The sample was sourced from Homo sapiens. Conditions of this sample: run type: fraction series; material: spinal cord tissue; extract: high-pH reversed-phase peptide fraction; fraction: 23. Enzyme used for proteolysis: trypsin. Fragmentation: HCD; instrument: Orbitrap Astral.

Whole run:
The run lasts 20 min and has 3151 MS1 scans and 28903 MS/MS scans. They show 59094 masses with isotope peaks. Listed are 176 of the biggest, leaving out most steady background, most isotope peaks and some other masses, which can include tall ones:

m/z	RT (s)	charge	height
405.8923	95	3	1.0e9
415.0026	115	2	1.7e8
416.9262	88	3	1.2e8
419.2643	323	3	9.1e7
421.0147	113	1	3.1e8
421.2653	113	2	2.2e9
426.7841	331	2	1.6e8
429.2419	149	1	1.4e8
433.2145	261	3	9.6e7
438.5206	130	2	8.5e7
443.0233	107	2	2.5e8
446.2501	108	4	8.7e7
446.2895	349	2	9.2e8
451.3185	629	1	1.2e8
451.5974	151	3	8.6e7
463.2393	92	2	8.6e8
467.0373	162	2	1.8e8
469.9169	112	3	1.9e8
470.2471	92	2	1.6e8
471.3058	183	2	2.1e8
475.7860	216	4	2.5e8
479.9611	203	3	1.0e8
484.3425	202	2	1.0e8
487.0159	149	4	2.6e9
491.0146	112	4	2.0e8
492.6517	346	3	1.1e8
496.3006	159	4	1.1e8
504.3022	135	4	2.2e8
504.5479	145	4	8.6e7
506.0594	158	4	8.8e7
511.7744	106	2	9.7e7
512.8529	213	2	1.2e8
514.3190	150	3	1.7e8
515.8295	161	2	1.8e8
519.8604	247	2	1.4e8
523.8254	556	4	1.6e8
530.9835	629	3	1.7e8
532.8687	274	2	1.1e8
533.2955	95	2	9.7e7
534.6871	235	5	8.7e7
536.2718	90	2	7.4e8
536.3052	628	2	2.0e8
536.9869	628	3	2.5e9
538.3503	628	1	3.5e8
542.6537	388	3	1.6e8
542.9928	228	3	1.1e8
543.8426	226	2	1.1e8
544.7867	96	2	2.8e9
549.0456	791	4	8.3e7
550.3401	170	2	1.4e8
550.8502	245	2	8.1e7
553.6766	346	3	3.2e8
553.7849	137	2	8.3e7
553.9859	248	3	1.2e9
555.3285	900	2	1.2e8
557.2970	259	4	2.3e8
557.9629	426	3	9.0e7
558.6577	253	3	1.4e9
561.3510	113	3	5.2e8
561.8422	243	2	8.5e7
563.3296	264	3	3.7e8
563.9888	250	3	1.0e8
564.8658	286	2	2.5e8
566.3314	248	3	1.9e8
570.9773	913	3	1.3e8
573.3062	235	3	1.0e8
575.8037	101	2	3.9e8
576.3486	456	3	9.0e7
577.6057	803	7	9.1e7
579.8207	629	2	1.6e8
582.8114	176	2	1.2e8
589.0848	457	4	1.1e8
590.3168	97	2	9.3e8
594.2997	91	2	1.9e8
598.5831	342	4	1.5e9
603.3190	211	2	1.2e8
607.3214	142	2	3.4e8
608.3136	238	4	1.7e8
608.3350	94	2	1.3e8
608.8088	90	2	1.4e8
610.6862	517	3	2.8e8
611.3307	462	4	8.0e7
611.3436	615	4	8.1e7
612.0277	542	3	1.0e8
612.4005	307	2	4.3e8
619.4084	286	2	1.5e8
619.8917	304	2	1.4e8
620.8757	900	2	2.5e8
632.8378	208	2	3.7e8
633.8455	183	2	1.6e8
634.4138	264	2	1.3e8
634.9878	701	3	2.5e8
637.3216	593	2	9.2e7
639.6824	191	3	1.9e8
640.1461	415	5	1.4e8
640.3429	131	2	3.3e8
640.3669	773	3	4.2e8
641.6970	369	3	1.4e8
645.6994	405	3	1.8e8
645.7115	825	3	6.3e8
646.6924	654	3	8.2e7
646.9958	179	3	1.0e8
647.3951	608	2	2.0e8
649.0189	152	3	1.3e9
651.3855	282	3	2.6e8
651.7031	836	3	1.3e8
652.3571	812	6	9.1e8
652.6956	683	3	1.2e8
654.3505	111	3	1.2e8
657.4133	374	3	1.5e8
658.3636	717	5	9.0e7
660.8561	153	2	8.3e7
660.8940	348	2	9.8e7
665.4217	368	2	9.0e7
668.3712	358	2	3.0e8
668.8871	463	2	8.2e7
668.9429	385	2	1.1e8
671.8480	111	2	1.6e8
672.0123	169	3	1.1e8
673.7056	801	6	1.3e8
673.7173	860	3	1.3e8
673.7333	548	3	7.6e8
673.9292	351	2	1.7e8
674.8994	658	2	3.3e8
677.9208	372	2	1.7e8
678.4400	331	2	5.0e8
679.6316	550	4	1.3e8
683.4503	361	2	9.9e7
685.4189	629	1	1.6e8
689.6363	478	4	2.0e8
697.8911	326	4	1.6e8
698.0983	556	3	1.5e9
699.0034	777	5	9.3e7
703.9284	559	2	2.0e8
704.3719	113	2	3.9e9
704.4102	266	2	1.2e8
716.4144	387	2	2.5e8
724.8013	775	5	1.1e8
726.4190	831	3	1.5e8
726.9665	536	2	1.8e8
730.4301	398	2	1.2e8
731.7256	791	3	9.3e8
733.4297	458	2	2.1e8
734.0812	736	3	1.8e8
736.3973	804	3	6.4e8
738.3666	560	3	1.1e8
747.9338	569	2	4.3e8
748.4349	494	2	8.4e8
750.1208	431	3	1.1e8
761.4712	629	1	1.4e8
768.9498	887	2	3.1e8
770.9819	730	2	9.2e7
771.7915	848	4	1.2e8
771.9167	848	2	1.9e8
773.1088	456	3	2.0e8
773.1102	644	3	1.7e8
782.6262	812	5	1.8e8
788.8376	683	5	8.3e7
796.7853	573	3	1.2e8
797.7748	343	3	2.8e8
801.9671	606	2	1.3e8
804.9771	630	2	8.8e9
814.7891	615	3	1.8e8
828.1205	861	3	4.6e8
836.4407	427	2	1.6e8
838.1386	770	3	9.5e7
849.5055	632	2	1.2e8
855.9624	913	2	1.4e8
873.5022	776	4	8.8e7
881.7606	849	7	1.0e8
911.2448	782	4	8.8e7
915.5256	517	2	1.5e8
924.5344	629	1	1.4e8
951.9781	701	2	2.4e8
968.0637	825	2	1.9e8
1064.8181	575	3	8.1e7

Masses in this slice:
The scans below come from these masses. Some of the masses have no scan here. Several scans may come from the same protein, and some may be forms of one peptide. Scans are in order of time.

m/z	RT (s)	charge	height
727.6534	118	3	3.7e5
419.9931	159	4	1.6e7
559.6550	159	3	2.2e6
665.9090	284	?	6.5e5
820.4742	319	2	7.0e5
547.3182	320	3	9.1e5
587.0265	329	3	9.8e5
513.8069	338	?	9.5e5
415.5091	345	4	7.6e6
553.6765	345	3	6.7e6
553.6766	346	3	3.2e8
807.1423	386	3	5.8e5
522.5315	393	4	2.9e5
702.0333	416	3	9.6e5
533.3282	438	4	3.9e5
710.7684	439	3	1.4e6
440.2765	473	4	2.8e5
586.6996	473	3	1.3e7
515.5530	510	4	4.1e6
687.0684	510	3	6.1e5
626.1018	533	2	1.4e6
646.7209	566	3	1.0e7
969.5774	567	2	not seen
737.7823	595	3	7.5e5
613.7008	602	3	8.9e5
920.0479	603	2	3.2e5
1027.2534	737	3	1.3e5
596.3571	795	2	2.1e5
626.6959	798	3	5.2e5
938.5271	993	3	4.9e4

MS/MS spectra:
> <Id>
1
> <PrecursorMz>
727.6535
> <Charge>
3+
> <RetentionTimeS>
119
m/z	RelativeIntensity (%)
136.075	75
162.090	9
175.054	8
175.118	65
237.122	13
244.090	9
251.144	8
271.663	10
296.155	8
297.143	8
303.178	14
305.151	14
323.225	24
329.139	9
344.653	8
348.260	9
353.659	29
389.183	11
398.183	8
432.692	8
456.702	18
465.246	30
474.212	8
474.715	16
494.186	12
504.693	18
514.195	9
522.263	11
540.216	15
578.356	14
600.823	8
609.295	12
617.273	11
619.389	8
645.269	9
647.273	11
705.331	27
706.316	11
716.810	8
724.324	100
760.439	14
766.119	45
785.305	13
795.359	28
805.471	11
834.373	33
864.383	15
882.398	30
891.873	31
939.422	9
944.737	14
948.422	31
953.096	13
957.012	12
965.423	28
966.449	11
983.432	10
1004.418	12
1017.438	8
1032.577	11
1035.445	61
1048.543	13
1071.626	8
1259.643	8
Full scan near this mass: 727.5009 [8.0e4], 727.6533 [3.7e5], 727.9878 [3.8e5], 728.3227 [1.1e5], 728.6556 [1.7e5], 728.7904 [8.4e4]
Best hit: (+304.21)-C(+57.02)GSDASTYSNEC(+57.02)ELQR
ID confidence: confident
Not ruled out: none in contention
Source protein: Isoform 6 of Agrin (AGRN, O00468-6) (or a close relative)
Ions assigned:
724.324 b4
136.075 imm(Y)
175.118 y1
1035.445 y8
834.373 y6
948.422 y7
882.398 b6
465.246 b1
795.359 b5
965.423 b7-H2O
705.331 y5
474.715 y7++
864.383 b6-H2O
303.178 y2
494.186 int(YSNE)
609.295 b3
522.263 b2
706.316 b4-H2O
983.432 b7
244.090 int(NE)
344.653 y5-NH3++
1017.438 y8-H2O

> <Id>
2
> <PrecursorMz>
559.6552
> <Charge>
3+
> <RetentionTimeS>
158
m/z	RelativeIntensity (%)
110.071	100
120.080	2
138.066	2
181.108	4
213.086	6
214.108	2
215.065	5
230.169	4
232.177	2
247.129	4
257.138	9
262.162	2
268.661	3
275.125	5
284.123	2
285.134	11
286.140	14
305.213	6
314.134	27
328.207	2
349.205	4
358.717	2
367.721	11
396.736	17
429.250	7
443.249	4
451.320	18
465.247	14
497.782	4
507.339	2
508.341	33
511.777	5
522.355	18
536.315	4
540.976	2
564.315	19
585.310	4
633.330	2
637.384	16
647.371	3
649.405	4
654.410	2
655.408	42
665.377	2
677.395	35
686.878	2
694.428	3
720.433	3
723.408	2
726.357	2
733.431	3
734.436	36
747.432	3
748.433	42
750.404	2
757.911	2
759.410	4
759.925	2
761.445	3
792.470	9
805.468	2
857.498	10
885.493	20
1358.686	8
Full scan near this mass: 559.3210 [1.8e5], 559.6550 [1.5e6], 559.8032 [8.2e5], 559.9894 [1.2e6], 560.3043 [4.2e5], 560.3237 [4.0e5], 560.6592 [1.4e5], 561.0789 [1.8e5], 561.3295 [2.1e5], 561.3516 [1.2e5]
Best hit: (+304.21)-C(+57.02)VLAHHFGK(+304.21)
ID confidence: confident
Not ruled out: none in contention
Source protein: Hemoglobin subunit beta (HBB, P68871) (or a close relative)
Ions assigned:
110.071 imm(H)
748.433 b4
655.408 y3
677.395 b3
508.341 y2
885.493 b5
564.315 b2
451.320 y1
396.736 y4++
465.247 b1
285.134 int(HF)
857.498 a5
257.138 int(HF-CO)
792.470 y4
305.213 cleaved tag
275.125 int(HH)
511.777 b6++
536.315 a2
585.310 b7++
649.405 a3
443.249 b5++
247.129 int(HH-CO)
120.080 imm(F)
328.207 y3++

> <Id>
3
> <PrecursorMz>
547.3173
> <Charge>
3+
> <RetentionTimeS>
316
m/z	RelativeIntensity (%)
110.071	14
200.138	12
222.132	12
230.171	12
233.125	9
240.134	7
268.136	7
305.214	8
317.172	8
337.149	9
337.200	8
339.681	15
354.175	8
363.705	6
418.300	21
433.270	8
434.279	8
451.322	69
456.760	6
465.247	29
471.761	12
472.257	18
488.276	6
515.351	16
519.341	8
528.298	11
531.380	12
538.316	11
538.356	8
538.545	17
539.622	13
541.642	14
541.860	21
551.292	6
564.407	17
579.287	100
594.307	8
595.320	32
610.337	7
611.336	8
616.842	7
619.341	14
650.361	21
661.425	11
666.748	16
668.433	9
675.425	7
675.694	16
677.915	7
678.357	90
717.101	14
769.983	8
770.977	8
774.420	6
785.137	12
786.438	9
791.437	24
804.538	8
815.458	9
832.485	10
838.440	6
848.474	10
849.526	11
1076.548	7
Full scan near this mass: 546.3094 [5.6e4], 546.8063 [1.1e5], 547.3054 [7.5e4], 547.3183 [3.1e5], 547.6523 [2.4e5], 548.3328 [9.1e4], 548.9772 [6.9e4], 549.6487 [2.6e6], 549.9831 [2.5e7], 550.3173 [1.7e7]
Best hit: (+304.21)-C(+57.02)NVLGNNLK(+304.21)
ID confidence: confident
Not ruled out: none in contention
Source protein: Dystonin (DST, Q03001)
Ions assigned:
579.287 b2
678.357 b3
451.322 y1
465.247 b1
791.437 b4
650.361 a3
564.407 y2
541.642 precursor-NH3+++
661.425 y3-NH3
849.526 y5
832.485 y5-NH3
848.474 b5
305.214 cleaved tag
1076.548 b7
551.292 a2
774.420 b4-NH3

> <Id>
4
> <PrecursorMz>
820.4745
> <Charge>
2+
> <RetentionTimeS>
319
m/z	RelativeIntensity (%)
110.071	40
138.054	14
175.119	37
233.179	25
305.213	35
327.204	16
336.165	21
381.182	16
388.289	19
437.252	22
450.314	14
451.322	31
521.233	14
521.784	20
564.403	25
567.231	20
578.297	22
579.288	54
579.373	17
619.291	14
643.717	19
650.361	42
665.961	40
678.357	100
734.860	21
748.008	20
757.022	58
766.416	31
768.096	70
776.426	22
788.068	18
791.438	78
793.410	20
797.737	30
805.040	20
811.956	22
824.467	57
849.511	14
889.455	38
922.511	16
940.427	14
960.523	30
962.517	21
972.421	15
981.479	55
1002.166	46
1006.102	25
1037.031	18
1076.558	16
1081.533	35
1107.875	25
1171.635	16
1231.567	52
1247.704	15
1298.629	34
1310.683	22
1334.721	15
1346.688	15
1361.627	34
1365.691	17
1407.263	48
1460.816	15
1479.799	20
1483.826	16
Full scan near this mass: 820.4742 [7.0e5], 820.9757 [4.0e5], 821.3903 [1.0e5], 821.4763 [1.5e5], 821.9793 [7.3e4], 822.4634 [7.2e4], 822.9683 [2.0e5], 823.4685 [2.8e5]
Same neutral mass as scan 3, in a different charge state and at about the same time. Recurring here: that scan's b2, b3, b4, b7, y1, y2 and y5.
Best hit: (+304.21)-C(+57.02)NVLGNNLK(+304.21)
ID confidence: confident
Not ruled out: none in contention
Source protein: Dystonin (DST, Q03001)
Ions assigned:
678.357 b3
791.438 b4
579.288 b2
650.361 a3
305.213 cleaved tag
451.322 y1
564.403 y2
437.252 a1
811.956 precursor-NH3++
962.517 b6
1076.558 b7
1171.635 b8-H2O
327.204 int(NVL)
849.511 y5

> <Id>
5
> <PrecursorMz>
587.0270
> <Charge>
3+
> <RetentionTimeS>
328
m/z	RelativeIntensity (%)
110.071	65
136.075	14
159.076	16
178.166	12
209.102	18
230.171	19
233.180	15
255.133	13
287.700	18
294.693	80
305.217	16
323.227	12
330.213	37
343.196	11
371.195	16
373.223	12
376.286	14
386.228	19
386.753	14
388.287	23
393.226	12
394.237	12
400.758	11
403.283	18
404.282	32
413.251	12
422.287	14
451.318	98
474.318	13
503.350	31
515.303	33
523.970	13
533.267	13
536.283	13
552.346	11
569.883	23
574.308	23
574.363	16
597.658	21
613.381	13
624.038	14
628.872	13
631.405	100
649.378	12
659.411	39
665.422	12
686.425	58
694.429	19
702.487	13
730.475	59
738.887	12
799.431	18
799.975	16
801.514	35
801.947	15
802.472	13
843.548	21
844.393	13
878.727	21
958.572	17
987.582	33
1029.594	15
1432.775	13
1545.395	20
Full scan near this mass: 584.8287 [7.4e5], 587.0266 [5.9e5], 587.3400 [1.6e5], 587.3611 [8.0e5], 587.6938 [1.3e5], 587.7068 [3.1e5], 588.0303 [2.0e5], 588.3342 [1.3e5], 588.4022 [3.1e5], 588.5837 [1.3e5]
Best hit: (+304.21)-VVAGVAN(+0.98)ALAHK(+304.21)
ID confidence: confident
Not ruled out: none in contention
Source protein: Hemoglobin subunit beta (HBB, P68871) (or a close relative)
Ions assigned:
631.405 b4
451.318 y1
294.693 y2++
110.071 imm(H)
730.475 b5
659.411 y3
330.213 y3++
801.514 b6
515.303 y7++
987.582 b8
404.282 b1
503.350 b2
843.548 y5
209.102 int(AH)
958.572 y6
371.195 int(AN(+0.98)AL)
1029.594 y7
376.286 a1
386.753 y4++
628.872 y10++
393.226 int(ALAH)

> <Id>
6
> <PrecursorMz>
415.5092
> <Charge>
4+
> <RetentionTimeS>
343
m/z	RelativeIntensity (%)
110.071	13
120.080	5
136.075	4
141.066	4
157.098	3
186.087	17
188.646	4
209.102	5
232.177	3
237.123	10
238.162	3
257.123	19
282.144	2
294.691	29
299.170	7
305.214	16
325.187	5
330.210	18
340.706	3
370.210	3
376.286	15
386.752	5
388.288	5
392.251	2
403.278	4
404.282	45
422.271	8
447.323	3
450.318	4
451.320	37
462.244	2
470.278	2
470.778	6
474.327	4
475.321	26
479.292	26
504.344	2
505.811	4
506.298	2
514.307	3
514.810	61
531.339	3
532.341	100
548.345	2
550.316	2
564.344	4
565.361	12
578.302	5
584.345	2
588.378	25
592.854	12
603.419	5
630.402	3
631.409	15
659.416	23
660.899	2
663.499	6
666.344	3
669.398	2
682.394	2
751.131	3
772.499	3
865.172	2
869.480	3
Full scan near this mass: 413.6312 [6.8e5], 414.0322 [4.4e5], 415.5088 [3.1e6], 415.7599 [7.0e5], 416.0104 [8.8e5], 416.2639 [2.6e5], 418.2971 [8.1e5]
Against scan 5, this peptide measures about 100.05 Da lighter. The peaks in common include scan 5's b1, y1, y2++, y3, y3++ and y4++.
Best hit: (+304.21)-VAGVANALAHK(+304.21)
ID confidence: confident
Not ruled out: none in contention
Source protein: Hemoglobin subunit beta (HBB, P68871) (or a close relative)
Ions assigned:
532.341 b3
514.810 y7++
404.282 b1
451.320 y1
294.691 y2++
479.292 y6++
475.321 b2
588.378 y2
659.416 y3
257.123 int(ANA)
330.210 y3++
186.087 int(AN)
305.214 cleaved tag
631.409 b4
376.286 a1
110.071 imm(H)
592.854 y9++
422.271 y5++
299.170 int(NAL)
470.778 y6-NH3++
386.752 y4++
209.102 int(AH)
564.344 y8++
157.098 int(GV)
370.210 int(ANAL)
447.323 a2
772.499 y4
504.344 a3
506.298 y7-NH3++
584.345 y9-NH3++

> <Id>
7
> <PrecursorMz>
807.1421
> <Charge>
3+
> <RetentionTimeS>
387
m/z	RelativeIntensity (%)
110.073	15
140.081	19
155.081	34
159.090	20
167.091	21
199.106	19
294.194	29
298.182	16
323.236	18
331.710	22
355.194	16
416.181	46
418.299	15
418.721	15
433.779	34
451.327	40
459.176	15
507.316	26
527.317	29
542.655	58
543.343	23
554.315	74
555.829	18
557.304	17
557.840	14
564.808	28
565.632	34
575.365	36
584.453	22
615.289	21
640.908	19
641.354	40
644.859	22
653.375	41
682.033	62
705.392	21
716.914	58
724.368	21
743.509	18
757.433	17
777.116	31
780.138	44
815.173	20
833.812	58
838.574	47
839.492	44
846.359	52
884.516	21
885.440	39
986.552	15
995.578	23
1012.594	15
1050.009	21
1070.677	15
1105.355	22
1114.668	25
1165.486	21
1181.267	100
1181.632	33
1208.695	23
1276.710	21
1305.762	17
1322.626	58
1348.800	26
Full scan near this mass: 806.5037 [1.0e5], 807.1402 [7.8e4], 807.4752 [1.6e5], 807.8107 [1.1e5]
Best hit: (+304.21)-K(+304.21)EFTPPVQAAYQK(+304.21)
ID confidence: confident
Not ruled out: none in contention
Source protein: Hemoglobin subunit beta (HBB, P68871) (or a close relative)
Ions assigned:
838.574 a2
839.492 b10++
653.375 y9++
451.327 y1
433.779 b2++
507.316 b3++
1114.668 b4
1208.695 y8
644.859 y9-NH3++
884.516 y5
1305.762 y9
557.840 b4++

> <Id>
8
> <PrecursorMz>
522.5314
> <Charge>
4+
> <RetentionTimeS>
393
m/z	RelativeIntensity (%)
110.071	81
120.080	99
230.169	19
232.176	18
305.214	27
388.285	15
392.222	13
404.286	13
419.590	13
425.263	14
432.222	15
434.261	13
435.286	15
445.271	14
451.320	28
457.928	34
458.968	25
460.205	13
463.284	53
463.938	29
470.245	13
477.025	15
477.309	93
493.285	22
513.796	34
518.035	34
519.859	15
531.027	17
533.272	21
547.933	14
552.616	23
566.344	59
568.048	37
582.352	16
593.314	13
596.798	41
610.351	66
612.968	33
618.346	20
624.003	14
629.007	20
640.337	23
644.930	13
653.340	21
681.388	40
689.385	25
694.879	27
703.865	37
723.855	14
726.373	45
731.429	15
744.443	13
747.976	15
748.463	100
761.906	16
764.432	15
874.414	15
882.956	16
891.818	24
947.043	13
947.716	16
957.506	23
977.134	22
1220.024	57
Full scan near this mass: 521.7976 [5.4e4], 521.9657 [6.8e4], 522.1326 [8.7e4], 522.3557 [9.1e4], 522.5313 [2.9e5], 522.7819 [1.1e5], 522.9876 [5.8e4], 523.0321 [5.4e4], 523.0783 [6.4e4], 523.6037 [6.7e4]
Best hit: (+304.21)-GTFATLSELHC(+57.02)DK(+304.21)
ID confidence: confident
Not ruled out: none in contention
Source protein: Hemoglobin subunit beta (HBB, P68871) (or a close relative)
Ions assigned:
120.080 imm(F)
110.071 imm(H)
610.351 b3
566.344 y2
463.284 b2
726.373 y3
596.798 y7++
681.388 b4
703.865 y9++
518.035 precursor-H2O++++
451.320 y1
305.214 cleaved tag
653.340 y8++
582.352 a3
764.432 b5-H2O
432.222 y4++
435.286 a2
445.271 b2-H2O

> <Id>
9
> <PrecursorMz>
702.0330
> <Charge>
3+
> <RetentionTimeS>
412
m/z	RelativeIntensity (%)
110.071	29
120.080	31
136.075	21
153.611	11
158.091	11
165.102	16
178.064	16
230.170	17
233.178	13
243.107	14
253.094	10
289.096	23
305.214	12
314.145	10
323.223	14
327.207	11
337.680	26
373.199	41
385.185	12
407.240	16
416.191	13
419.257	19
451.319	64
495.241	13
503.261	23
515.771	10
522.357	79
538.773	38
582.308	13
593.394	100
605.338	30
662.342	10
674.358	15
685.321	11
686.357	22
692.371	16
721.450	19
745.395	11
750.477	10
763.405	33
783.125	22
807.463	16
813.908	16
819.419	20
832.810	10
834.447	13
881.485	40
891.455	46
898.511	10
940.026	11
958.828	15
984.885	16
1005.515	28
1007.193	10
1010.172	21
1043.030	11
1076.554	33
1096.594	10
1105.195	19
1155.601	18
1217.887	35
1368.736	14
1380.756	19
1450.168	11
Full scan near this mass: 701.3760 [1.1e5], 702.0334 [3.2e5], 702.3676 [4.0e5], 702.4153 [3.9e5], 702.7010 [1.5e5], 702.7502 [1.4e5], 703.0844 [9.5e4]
Best hit: (+304.21)-NWSAAGNAFC(+57.02)QAAK(+304.21)
ID confidence: confident
Not ruled out: none in contention
Source protein: Beta-soluble NSF attachment protein (NAPB, Q9H115)
Ions assigned:
593.394 y3
522.357 y2
451.319 y1
891.455 b6
881.485 y5
763.405 b4
1076.554 b8
120.080 imm(F)
605.338 b2
1005.515 b7
289.096 int(C(+57.02)Q)
419.257 b1
721.450 y4
692.371 b3
674.358 b3-H2O
243.107 int(AGN)
416.191 int(WSAA)
834.447 b5
305.214 cleaved tag
745.395 b4-H2O
314.145 int(AAGN)

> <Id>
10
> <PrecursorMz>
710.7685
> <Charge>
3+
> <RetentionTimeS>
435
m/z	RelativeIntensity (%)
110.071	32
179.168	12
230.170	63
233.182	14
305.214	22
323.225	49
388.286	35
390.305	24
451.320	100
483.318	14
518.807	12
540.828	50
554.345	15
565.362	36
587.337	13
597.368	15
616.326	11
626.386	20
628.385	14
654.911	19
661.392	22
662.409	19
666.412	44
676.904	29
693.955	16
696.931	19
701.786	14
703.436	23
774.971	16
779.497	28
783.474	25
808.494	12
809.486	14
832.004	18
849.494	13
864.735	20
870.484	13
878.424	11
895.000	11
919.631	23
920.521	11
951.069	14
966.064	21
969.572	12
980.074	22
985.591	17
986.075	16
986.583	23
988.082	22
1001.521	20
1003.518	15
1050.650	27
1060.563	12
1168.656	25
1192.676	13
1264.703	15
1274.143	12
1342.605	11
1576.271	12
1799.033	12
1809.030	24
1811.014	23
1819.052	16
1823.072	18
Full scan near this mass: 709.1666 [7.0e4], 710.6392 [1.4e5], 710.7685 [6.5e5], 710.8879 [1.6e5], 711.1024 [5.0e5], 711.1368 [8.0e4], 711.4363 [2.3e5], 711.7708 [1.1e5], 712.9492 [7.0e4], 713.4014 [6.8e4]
Best hit: (+304.21)-LK(+304.21)DDLGTITNK(+304.21)
ID confidence: confident
Not ruled out: none in contention
Source protein: Dystonin (DST, Q03001)
Ions assigned:
451.320 y1
540.828 b4++
666.412 y3
565.362 y2
779.497 y4
1050.650 y7
783.474 b9++
390.305 a1
305.214 cleaved tag
597.368 b5++
483.318 b3++

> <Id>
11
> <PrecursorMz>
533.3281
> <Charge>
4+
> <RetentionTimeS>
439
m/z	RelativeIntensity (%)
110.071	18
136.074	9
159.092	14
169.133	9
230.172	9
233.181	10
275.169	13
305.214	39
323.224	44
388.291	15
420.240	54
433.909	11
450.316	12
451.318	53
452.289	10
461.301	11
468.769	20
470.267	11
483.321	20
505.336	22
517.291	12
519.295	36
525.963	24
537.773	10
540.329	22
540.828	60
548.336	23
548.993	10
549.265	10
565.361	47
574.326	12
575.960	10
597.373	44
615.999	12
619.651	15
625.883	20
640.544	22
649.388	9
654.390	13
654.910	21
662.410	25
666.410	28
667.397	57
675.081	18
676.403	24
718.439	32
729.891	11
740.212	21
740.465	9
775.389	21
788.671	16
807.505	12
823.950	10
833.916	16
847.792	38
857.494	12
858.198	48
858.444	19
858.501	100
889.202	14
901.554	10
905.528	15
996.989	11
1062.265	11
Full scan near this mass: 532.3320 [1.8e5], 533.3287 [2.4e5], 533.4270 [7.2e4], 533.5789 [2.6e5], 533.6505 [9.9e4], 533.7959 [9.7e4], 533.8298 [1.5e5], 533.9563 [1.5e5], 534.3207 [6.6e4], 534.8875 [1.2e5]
Same neutral mass as scan 10, at another charge and at about the same time. Recurring here: that scan's b3++, b4++, b5++, y1, y2 and y3.
Best hit: (+304.21)-LK(+304.21)DDLGTITNK(+304.21)
ID confidence: confident
Not ruled out: none in contention
Source protein: Dystonin (DST, Q03001)
Ions assigned:
540.828 b4++
667.397 b7-H2O++
451.318 y1
565.361 y2
597.373 b5++
305.214 cleaved tag
666.410 y3
676.403 b7++
548.336 y2-NH3
625.883 b6++
483.321 b3++
649.388 y3-NH3

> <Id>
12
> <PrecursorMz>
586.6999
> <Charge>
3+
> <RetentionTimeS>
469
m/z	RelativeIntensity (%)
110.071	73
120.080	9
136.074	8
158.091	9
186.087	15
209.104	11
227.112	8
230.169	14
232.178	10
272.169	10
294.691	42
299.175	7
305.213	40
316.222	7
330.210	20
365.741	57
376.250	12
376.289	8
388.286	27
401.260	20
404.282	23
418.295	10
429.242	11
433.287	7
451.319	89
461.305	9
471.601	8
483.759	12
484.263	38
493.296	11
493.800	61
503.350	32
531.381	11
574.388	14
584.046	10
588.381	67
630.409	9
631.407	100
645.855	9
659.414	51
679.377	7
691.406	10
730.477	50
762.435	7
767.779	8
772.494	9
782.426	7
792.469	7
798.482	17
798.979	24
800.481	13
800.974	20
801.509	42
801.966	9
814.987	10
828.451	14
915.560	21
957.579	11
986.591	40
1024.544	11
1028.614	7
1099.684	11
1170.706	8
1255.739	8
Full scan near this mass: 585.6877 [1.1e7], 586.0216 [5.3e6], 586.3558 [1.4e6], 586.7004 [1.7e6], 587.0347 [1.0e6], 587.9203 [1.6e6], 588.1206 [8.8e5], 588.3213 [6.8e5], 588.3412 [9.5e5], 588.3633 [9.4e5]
Against scan 5, this peptide measures about 0.98 Da lighter. Recurring here: that scan's b2, b4, b5, b6, y1, y2++, y3 and y3++. Moved by the same mass: scan 5's b8 to 986.591, y6 to 957.579, y7 to 1028.614.
Best hit: (+304.21)-VVAGVANALAHK(+304.21)
ID confidence: confident
Not ruled out: none in contention
Source protein: Hemoglobin subunit beta (HBB, P68871) (or a close relative)
Ions assigned:
631.407 b4
451.319 y1
110.071 imm(H)
588.381 y2
659.414 y3
730.477 b5
801.509 b6
294.691 y2++
305.213 cleaved tag
986.591 b8
503.350 b2
404.282 b1
915.560 b7
330.210 y3++
186.087 int(AN)
574.388 b3
957.579 y6
209.104 int(AH)
1099.684 b9
158.091 int(AN-CO)
772.494 y4
376.289 a1
1170.706 b10
1255.739 y10
1028.614 y7

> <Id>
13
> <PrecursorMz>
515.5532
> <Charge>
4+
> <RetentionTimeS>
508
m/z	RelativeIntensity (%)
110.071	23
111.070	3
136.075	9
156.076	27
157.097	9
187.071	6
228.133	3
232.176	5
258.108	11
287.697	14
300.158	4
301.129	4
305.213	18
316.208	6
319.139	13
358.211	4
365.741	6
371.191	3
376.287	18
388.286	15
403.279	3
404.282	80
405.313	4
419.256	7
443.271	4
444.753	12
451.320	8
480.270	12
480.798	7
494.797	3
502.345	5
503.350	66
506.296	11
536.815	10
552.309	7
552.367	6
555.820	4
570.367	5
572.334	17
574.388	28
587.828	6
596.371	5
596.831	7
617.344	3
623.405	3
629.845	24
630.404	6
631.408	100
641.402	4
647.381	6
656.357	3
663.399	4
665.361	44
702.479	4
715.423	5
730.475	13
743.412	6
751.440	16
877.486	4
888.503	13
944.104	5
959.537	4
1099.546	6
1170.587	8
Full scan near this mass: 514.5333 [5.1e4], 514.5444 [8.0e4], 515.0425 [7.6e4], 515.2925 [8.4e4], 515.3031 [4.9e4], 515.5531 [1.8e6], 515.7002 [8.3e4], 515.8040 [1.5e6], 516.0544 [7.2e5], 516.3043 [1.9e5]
Against scan 5, this peptide measures about 300.12 Da heavier. The peaks in common include scan 5's b1, b2, b4 and b5. Shifted by that mass, divided by the ion's charge: scan 5's y1 to 751.440 (y3 here), y2++ to 444.753 (y4++ here), y3 to 959.537 (y5 here), y3++ to 480.270 (y5++ here), y4++ to 536.815 (y6++ here).
Best hit: (+304.21)-VVAGVAN(+0.98)ALAHK(+304.21)YH
ID confidence: confident
Not ruled out: none in contention
Source protein: Hemoglobin subunit beta (HBB, P68871) (or a close relative)
Ions assigned:
631.408 b4
404.282 b1
503.350 b2
665.361 y9++
574.388 b3
156.076 y1
629.845 y8++
110.071 imm(H)
305.213 cleaved tag
376.287 a1
572.334 y7++
751.440 y3
319.139 y2
888.503 y4
730.475 b5
480.270 y5++
444.753 y4++
258.108 int(AN(+0.98)A)
536.815 y6++
136.075 imm(Y)
157.097 int(GV)
187.071 int(AN(+0.98))
743.412 y11++
596.371 int(K(+304.21)Y)
570.367 int(HK(+304.21))
641.402 int(AHK(+304.21))
301.129 y2-H2O
358.211 y6+++
702.479 a5
959.537 y5
371.191 int(AN(+0.98)AL)
228.133 int(VAG)

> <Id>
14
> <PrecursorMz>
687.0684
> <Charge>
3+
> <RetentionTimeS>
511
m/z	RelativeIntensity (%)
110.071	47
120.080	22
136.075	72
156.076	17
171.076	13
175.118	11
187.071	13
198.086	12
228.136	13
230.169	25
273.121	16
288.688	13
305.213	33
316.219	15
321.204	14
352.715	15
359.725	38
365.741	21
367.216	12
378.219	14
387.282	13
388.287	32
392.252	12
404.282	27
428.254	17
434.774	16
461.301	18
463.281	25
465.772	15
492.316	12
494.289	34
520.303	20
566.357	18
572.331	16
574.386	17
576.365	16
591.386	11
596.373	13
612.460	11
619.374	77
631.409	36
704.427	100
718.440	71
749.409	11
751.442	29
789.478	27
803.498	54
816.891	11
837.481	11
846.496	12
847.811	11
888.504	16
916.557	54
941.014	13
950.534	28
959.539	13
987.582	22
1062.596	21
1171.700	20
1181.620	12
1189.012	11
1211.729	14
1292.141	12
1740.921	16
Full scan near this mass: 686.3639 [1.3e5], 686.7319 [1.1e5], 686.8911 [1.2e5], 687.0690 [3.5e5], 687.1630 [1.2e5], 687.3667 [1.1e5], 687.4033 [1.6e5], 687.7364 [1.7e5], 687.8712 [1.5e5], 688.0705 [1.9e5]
The same neutral mass as scan 13, at another charge and at about the same time. Shared peaks include that scan's b1, b3, b4, y1, y3, y4, y5 and y7++.
Best hit: (+304.21)-VVAGVAN(+0.98)ALAHK(+304.21)YH
ID confidence: confident
Not ruled out: none in contention
Source protein: Hemoglobin subunit beta (HBB, P68871) (or a close relative)
Ions assigned:
136.075 imm(Y)
916.557 b7
110.071 imm(H)
631.409 b4
305.213 cleaved tag
751.442 y3
404.282 b1
987.582 b8
1171.700 b10
574.386 b3
156.076 y1
888.504 y4
572.331 y7++
959.539 y5
228.136 int(VAG)

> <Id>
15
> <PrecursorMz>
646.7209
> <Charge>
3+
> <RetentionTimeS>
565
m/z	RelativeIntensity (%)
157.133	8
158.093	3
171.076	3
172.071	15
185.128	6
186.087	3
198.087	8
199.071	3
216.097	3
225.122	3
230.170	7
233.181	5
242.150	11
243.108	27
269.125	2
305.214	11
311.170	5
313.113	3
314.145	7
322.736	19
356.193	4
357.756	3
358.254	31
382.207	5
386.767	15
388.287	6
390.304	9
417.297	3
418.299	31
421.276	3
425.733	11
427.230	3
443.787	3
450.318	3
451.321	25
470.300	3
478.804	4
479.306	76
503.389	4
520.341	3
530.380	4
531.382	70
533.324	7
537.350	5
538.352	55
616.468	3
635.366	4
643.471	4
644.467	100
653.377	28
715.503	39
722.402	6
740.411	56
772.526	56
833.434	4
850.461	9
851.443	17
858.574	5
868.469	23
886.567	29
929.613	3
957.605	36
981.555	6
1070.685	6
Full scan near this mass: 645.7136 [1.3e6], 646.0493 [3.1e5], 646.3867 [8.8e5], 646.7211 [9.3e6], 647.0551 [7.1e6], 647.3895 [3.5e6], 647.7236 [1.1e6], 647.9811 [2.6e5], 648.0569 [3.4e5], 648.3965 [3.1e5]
Best hit: (+304.21)-LILAGNALQSDSK(+304.21)
ID confidence: confident
Not ruled out: none in contention
Source protein: Dystonin (DST, Q03001)
Ions assigned:
644.467 b3
531.382 b2
740.411 y4
772.526 b5
538.352 y2
715.503 b4
957.605 b7
418.299 b1
886.567 b6
653.377 y3
243.108 int(AGN)
451.321 y1
868.469 y5
851.443 y5-NH3
172.071 int(GN)
425.733 y5-H2O++
242.150 int(LQ)
305.214 cleaved tag
850.461 y5-H2O
390.304 a1
198.087 int(QS-H2O)
157.133 int(LA-CO)
314.145 int(AGNA)
1070.685 b8
722.402 y4-H2O
185.128 int(LA)
981.555 y6
858.574 a6
356.193 int(LAGN)
503.389 a2
635.366 y3-H2O
186.087 int(NA)
427.230 int(NALQ)
216.097 int(QS)
158.093 int(NA-CO)
616.468 a3
929.613 a7
520.341 y2-H2O

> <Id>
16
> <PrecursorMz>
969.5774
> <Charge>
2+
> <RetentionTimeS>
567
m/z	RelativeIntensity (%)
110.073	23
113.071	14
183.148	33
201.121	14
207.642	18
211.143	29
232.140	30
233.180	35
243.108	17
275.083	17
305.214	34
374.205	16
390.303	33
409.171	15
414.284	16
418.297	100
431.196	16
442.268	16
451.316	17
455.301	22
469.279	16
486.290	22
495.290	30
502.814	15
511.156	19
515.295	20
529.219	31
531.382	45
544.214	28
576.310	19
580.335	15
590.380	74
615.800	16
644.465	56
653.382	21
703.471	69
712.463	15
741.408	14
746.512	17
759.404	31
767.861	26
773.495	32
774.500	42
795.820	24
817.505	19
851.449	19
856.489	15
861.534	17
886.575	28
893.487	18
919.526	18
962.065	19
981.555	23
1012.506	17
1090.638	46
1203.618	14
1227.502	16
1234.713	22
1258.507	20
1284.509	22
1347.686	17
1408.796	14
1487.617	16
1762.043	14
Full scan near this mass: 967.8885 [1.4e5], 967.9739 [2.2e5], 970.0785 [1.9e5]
The same neutral mass as scan 15, at another charge and at about the same time. Shared peaks include that scan's b1, b2, b3, b6, y1, y3 and y6.
Best hit: (+304.21)-LILAGNALQSDSK(+304.21)
ID confidence: confident
Not ruled out: none in contention
Source protein: Dystonin (DST, Q03001)
Ions assigned:
418.297 b1
644.465 b3
531.382 b2
305.214 cleaved tag
390.303 a1
886.575 b6
981.555 y6
653.382 y3
851.449 y5-NH3
243.108 int(AGN)
451.316 y1

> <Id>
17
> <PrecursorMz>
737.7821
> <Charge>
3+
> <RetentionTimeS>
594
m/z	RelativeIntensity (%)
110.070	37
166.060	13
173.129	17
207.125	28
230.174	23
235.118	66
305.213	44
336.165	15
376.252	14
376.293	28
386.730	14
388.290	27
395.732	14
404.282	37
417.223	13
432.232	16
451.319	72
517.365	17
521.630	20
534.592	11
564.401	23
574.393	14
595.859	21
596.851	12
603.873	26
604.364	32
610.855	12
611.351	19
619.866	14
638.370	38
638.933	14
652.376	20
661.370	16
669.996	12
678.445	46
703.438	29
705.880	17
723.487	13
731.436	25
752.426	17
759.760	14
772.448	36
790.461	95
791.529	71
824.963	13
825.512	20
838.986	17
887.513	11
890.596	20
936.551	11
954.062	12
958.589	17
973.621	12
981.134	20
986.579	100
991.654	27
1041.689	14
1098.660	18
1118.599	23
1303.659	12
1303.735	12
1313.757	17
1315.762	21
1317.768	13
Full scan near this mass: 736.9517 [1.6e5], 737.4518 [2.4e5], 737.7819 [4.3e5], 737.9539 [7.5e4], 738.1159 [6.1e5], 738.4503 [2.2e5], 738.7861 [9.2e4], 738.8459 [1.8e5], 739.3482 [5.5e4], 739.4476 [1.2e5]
Best hit: (+304.21)-VLGESPVPHTVLNLK(+304.21)
ID confidence: confident
Not ruled out: none in contention
Source protein: Isoform 6 of Agrin (AGRN, O00468-6)
Ions assigned:
986.579 b7
790.461 b5
451.319 y1
791.529 y4
235.118 int(PH)
678.445 y3
305.213 cleaved tag
404.282 b1
110.070 imm(H)
772.448 b5-H2O
207.125 int(PH-CO)
991.654 y6
564.401 y2
890.596 y5
517.365 b2
838.986 y13-H2O++
958.589 a7
661.370 b10++
336.165 int(PHT)
574.393 b3
1303.735 b10-H2O
610.855 b9++
887.513 b6

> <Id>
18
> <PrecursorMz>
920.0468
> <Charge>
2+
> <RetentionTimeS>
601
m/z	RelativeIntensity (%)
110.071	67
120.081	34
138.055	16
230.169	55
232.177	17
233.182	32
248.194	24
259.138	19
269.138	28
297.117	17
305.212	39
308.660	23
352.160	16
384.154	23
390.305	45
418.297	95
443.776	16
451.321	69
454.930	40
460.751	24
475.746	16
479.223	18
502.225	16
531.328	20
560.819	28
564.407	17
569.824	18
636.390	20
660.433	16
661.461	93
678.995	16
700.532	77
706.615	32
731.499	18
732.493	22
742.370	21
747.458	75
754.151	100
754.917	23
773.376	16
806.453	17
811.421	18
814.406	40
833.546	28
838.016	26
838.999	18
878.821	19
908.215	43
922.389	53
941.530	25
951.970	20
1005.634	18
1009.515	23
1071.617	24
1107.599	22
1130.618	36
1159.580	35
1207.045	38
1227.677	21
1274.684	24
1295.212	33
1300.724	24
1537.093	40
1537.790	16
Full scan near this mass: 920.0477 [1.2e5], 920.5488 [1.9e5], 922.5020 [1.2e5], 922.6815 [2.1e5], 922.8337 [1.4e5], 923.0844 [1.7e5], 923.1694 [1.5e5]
Best hit: (+304.21)-ISEIQMTAPLK(+304.21)
ID confidence: confident
Not ruled out: none in contention
Source protein: Dystonin (DST, Q03001)
Ions assigned:
418.297 b1
661.461 y3
747.458 b4
451.321 y1
390.305 a1
305.212 cleaved tag
833.546 y5
732.493 y4
1107.599 b7
564.407 y2

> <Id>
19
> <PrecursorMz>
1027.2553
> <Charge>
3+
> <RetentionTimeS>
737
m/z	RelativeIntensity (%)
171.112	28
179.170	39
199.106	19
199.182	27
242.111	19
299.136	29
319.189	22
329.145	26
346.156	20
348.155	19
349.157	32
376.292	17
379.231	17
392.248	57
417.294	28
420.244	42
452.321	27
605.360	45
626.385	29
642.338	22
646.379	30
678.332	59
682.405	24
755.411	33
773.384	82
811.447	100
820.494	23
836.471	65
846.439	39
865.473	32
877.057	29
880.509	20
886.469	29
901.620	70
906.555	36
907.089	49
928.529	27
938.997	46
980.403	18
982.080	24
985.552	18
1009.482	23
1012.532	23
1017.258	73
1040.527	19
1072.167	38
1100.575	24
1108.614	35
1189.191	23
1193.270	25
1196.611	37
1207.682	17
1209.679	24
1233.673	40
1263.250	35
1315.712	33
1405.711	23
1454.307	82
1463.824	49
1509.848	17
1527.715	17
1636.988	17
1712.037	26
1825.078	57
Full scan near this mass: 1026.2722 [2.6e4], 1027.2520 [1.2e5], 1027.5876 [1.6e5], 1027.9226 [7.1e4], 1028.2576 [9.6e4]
Best hit: (+304.21)-SYSMIVN(+0.98)NLLK(+304.21)PISVEGSSK(+304.21)
ID confidence: probable
Not ruled out: (+304.21)-SYSMIVNN(+0.98)LLK(+304.21)PISVEGSSK(+304.21), unlikely
Source protein: Calcyclin-binding protein (CACYBP, Q9HB71)
Ions assigned for the leading candidate:
811.447 y5
773.384 b4
392.248 b1
1196.611 b8-H2O
1263.250 y18++
886.469 b5
928.529 b11-NH3++
329.145 int(VN(+0.98)N)
1100.575 b7
982.080 y13-NH3++
682.405 y4
820.494 y10++
642.338 b3
985.552 b6
1207.682 y9

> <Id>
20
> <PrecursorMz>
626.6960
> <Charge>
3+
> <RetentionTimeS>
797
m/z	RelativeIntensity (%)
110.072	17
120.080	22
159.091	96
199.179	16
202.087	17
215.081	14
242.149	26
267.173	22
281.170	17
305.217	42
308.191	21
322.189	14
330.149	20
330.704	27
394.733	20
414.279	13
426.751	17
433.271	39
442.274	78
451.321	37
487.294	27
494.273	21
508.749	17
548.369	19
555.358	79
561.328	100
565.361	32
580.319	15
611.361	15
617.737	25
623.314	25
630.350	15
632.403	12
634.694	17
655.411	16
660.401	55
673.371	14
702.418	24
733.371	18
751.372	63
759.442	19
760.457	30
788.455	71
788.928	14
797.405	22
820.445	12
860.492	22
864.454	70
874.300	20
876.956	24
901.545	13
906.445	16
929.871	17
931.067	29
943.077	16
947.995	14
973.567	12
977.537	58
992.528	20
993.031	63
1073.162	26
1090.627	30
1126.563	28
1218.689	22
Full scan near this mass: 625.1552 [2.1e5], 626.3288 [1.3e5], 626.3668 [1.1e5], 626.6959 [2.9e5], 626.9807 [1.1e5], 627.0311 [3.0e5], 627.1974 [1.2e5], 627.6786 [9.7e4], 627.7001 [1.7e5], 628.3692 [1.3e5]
Best hit: (+304.21)-QQVQILLQEFATR
ID confidence: confident
Not ruled out: none in contention
Source protein: Dystonin (DST, Q03001)
Ions assigned:
561.328 b2
788.455 b4
864.454 y7
751.372 y6
977.537 y8
660.401 b3
433.271 b1
760.457 a4
1090.627 y9
623.314 y5
1218.689 y10
120.080 imm(F)
494.273 y4
733.371 y6-H2O
901.545 b5
632.403 a3

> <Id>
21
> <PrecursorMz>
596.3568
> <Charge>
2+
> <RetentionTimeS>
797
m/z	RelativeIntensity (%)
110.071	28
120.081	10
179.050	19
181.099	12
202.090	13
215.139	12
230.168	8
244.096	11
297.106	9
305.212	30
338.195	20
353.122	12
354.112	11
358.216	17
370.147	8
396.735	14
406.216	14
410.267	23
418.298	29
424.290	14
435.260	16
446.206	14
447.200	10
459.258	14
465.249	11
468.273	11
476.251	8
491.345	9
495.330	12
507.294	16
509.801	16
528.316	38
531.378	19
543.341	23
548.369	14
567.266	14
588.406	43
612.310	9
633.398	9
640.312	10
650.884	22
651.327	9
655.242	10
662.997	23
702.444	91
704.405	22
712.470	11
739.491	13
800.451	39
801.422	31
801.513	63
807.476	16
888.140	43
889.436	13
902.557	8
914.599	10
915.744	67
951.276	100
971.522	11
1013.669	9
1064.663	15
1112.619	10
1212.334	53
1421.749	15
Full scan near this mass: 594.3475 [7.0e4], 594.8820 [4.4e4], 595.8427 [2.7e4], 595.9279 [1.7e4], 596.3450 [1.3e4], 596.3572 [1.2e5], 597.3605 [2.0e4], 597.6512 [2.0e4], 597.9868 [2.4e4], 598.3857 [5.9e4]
Best hit: (+304.21)-LLGNVLVC(+57.02)
ID confidence: probable
Not ruled out: (+304.21)-LIGNVLVC(+57.02), unlikely
Source protein: Hemoglobin subunit beta (HBB, P68871) (or a close relative)
Ions assigned for the leading candidate:
702.444 b4
801.513 b5
588.406 b3
305.212 cleaved tag
418.298 b1
179.050 y1
531.378 b2
914.599 b6
1013.669 b7

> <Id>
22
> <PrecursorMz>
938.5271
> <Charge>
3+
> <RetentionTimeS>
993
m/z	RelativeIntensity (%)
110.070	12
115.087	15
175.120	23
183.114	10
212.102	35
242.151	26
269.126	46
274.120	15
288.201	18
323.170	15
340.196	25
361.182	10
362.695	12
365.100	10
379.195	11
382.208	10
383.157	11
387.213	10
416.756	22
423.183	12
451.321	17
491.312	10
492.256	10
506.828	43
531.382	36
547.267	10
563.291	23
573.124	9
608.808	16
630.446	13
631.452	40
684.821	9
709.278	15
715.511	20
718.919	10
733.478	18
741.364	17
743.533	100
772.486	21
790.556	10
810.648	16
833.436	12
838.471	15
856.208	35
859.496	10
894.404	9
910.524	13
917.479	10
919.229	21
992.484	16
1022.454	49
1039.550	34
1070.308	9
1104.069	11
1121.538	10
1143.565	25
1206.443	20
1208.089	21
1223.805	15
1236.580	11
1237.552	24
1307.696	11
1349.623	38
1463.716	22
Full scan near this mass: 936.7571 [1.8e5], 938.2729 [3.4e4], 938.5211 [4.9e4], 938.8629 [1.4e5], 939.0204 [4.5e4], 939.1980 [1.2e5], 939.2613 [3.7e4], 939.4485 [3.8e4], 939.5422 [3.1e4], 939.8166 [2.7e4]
Best hit: (+304.21)-LIVLPNGVLQILDVQESDAGPYR
ID confidence: confident
Not ruled out: none in contention
Source protein: Immunoglobulin superfamily DCC subclass member 4 (IGDCC4, Q8TDY8)
Ions assigned:
743.533 b4
1022.454 y9
269.126 int(PNG)
1349.623 y12
531.382 b2
175.120 y1
563.291 y5
1223.805 b9
630.446 b3
1121.538 y10
382.208 int(LPNG)
492.256 y4
894.404 y8

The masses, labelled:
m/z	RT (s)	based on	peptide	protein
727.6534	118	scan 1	(+304.21)-C(+57.02)GSDASTYSNEC(+57.02)ELQR	AGRN (or a close relative)
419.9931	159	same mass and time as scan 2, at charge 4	(+304.21)-C(+57.02)VLAHHFGK(+304.21)	HBB (or a close relative)
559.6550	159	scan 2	(+304.21)-C(+57.02)VLAHHFGK(+304.21)	HBB (or a close relative)
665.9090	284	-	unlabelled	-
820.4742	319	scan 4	(+304.21)-C(+57.02)NVLGNNLK(+304.21)	DST
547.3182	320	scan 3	(+304.21)-C(+57.02)NVLGNNLK(+304.21)	DST
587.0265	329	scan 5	(+304.21)-VVAGVAN(+0.98)ALAHK(+304.21)	HBB (or a close relative)
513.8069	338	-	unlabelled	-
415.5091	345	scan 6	(+304.21)-VAGVANALAHK(+304.21)	HBB (or a close relative)
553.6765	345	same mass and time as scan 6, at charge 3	(+304.21)-VAGVANALAHK(+304.21)	HBB (or a close relative)
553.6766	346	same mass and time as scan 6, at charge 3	(+304.21)-VAGVANALAHK(+304.21)	HBB (or a close relative)
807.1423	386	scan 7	(+304.21)-K(+304.21)EFTPPVQAAYQK(+304.21)	HBB (or a close relative)
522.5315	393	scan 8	(+304.21)-GTFATLSELHC(+57.02)DK(+304.21)	HBB (or a close relative)
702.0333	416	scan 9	(+304.21)-NWSAAGNAFC(+57.02)QAAK(+304.21)	NAPB
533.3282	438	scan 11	(+304.21)-LK(+304.21)DDLGTITNK(+304.21)	DST
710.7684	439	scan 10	(+304.21)-LK(+304.21)DDLGTITNK(+304.21)	DST
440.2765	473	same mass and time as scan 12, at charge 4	(+304.21)-VVAGVANALAHK(+304.21)	HBB (or a close relative)
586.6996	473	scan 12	(+304.21)-VVAGVANALAHK(+304.21)	HBB (or a close relative)
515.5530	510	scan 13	(+304.21)-VVAGVAN(+0.98)ALAHK(+304.21)YH	HBB (or a close relative)
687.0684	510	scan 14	(+304.21)-VVAGVAN(+0.98)ALAHK(+304.21)YH	HBB (or a close relative)
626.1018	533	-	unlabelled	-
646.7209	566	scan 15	(+304.21)-LILAGNALQSDSK(+304.21)	DST
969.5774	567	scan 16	(+304.21)-LILAGNALQSDSK(+304.21)	DST
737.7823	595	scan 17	(+304.21)-VLGESPVPHTVLNLK(+304.21)	AGRN
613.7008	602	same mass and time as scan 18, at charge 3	(+304.21)-ISEIQMTAPLK(+304.21)	DST
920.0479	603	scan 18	(+304.21)-ISEIQMTAPLK(+304.21)	DST
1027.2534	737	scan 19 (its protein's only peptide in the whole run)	(+304.21)-SYSMIVN(+0.98)NLLK(+304.21)PISVEGSSK(+304.21) (site uncertain)	CACYBP (rests on one peptide)
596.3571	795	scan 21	(+304.21)-LLGNVLVC(+57.02)	HBB (or a close relative)
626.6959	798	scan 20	(+304.21)-QQVQILLQEFATR	DST
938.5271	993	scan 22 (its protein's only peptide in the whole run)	(+304.21)-LIVLPNGVLQILDVQESDAGPYR	IGDCC4 (rests on one peptide)

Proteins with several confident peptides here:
- Scans 1 and 17: 2 peptides of Isoform 6 of Agrin (AGRN, O00468-6). These scans cover residues 210-225 and 1746-1760 of its 2045 residues. 1 of the peptides could also come from a close relative.
- Scans 2, 5, 6, 7, 8, 12, 13, 14 and 21: 7 peptides of Hemoglobin subunit beta (HBB, P68871). These scans cover residues 84-96 and 106-147 of its 147 residues. 4 of the peptides could also come from a close relative.
- Scans 3, 4, 10, 11, 15, 16, 18 and 20: 5 peptides of Dystonin (DST, Q03001). These scans cover residues 404-416, 660-670, 1119-1129, 4032-4040 and 4666-4678 of its 7570 residues.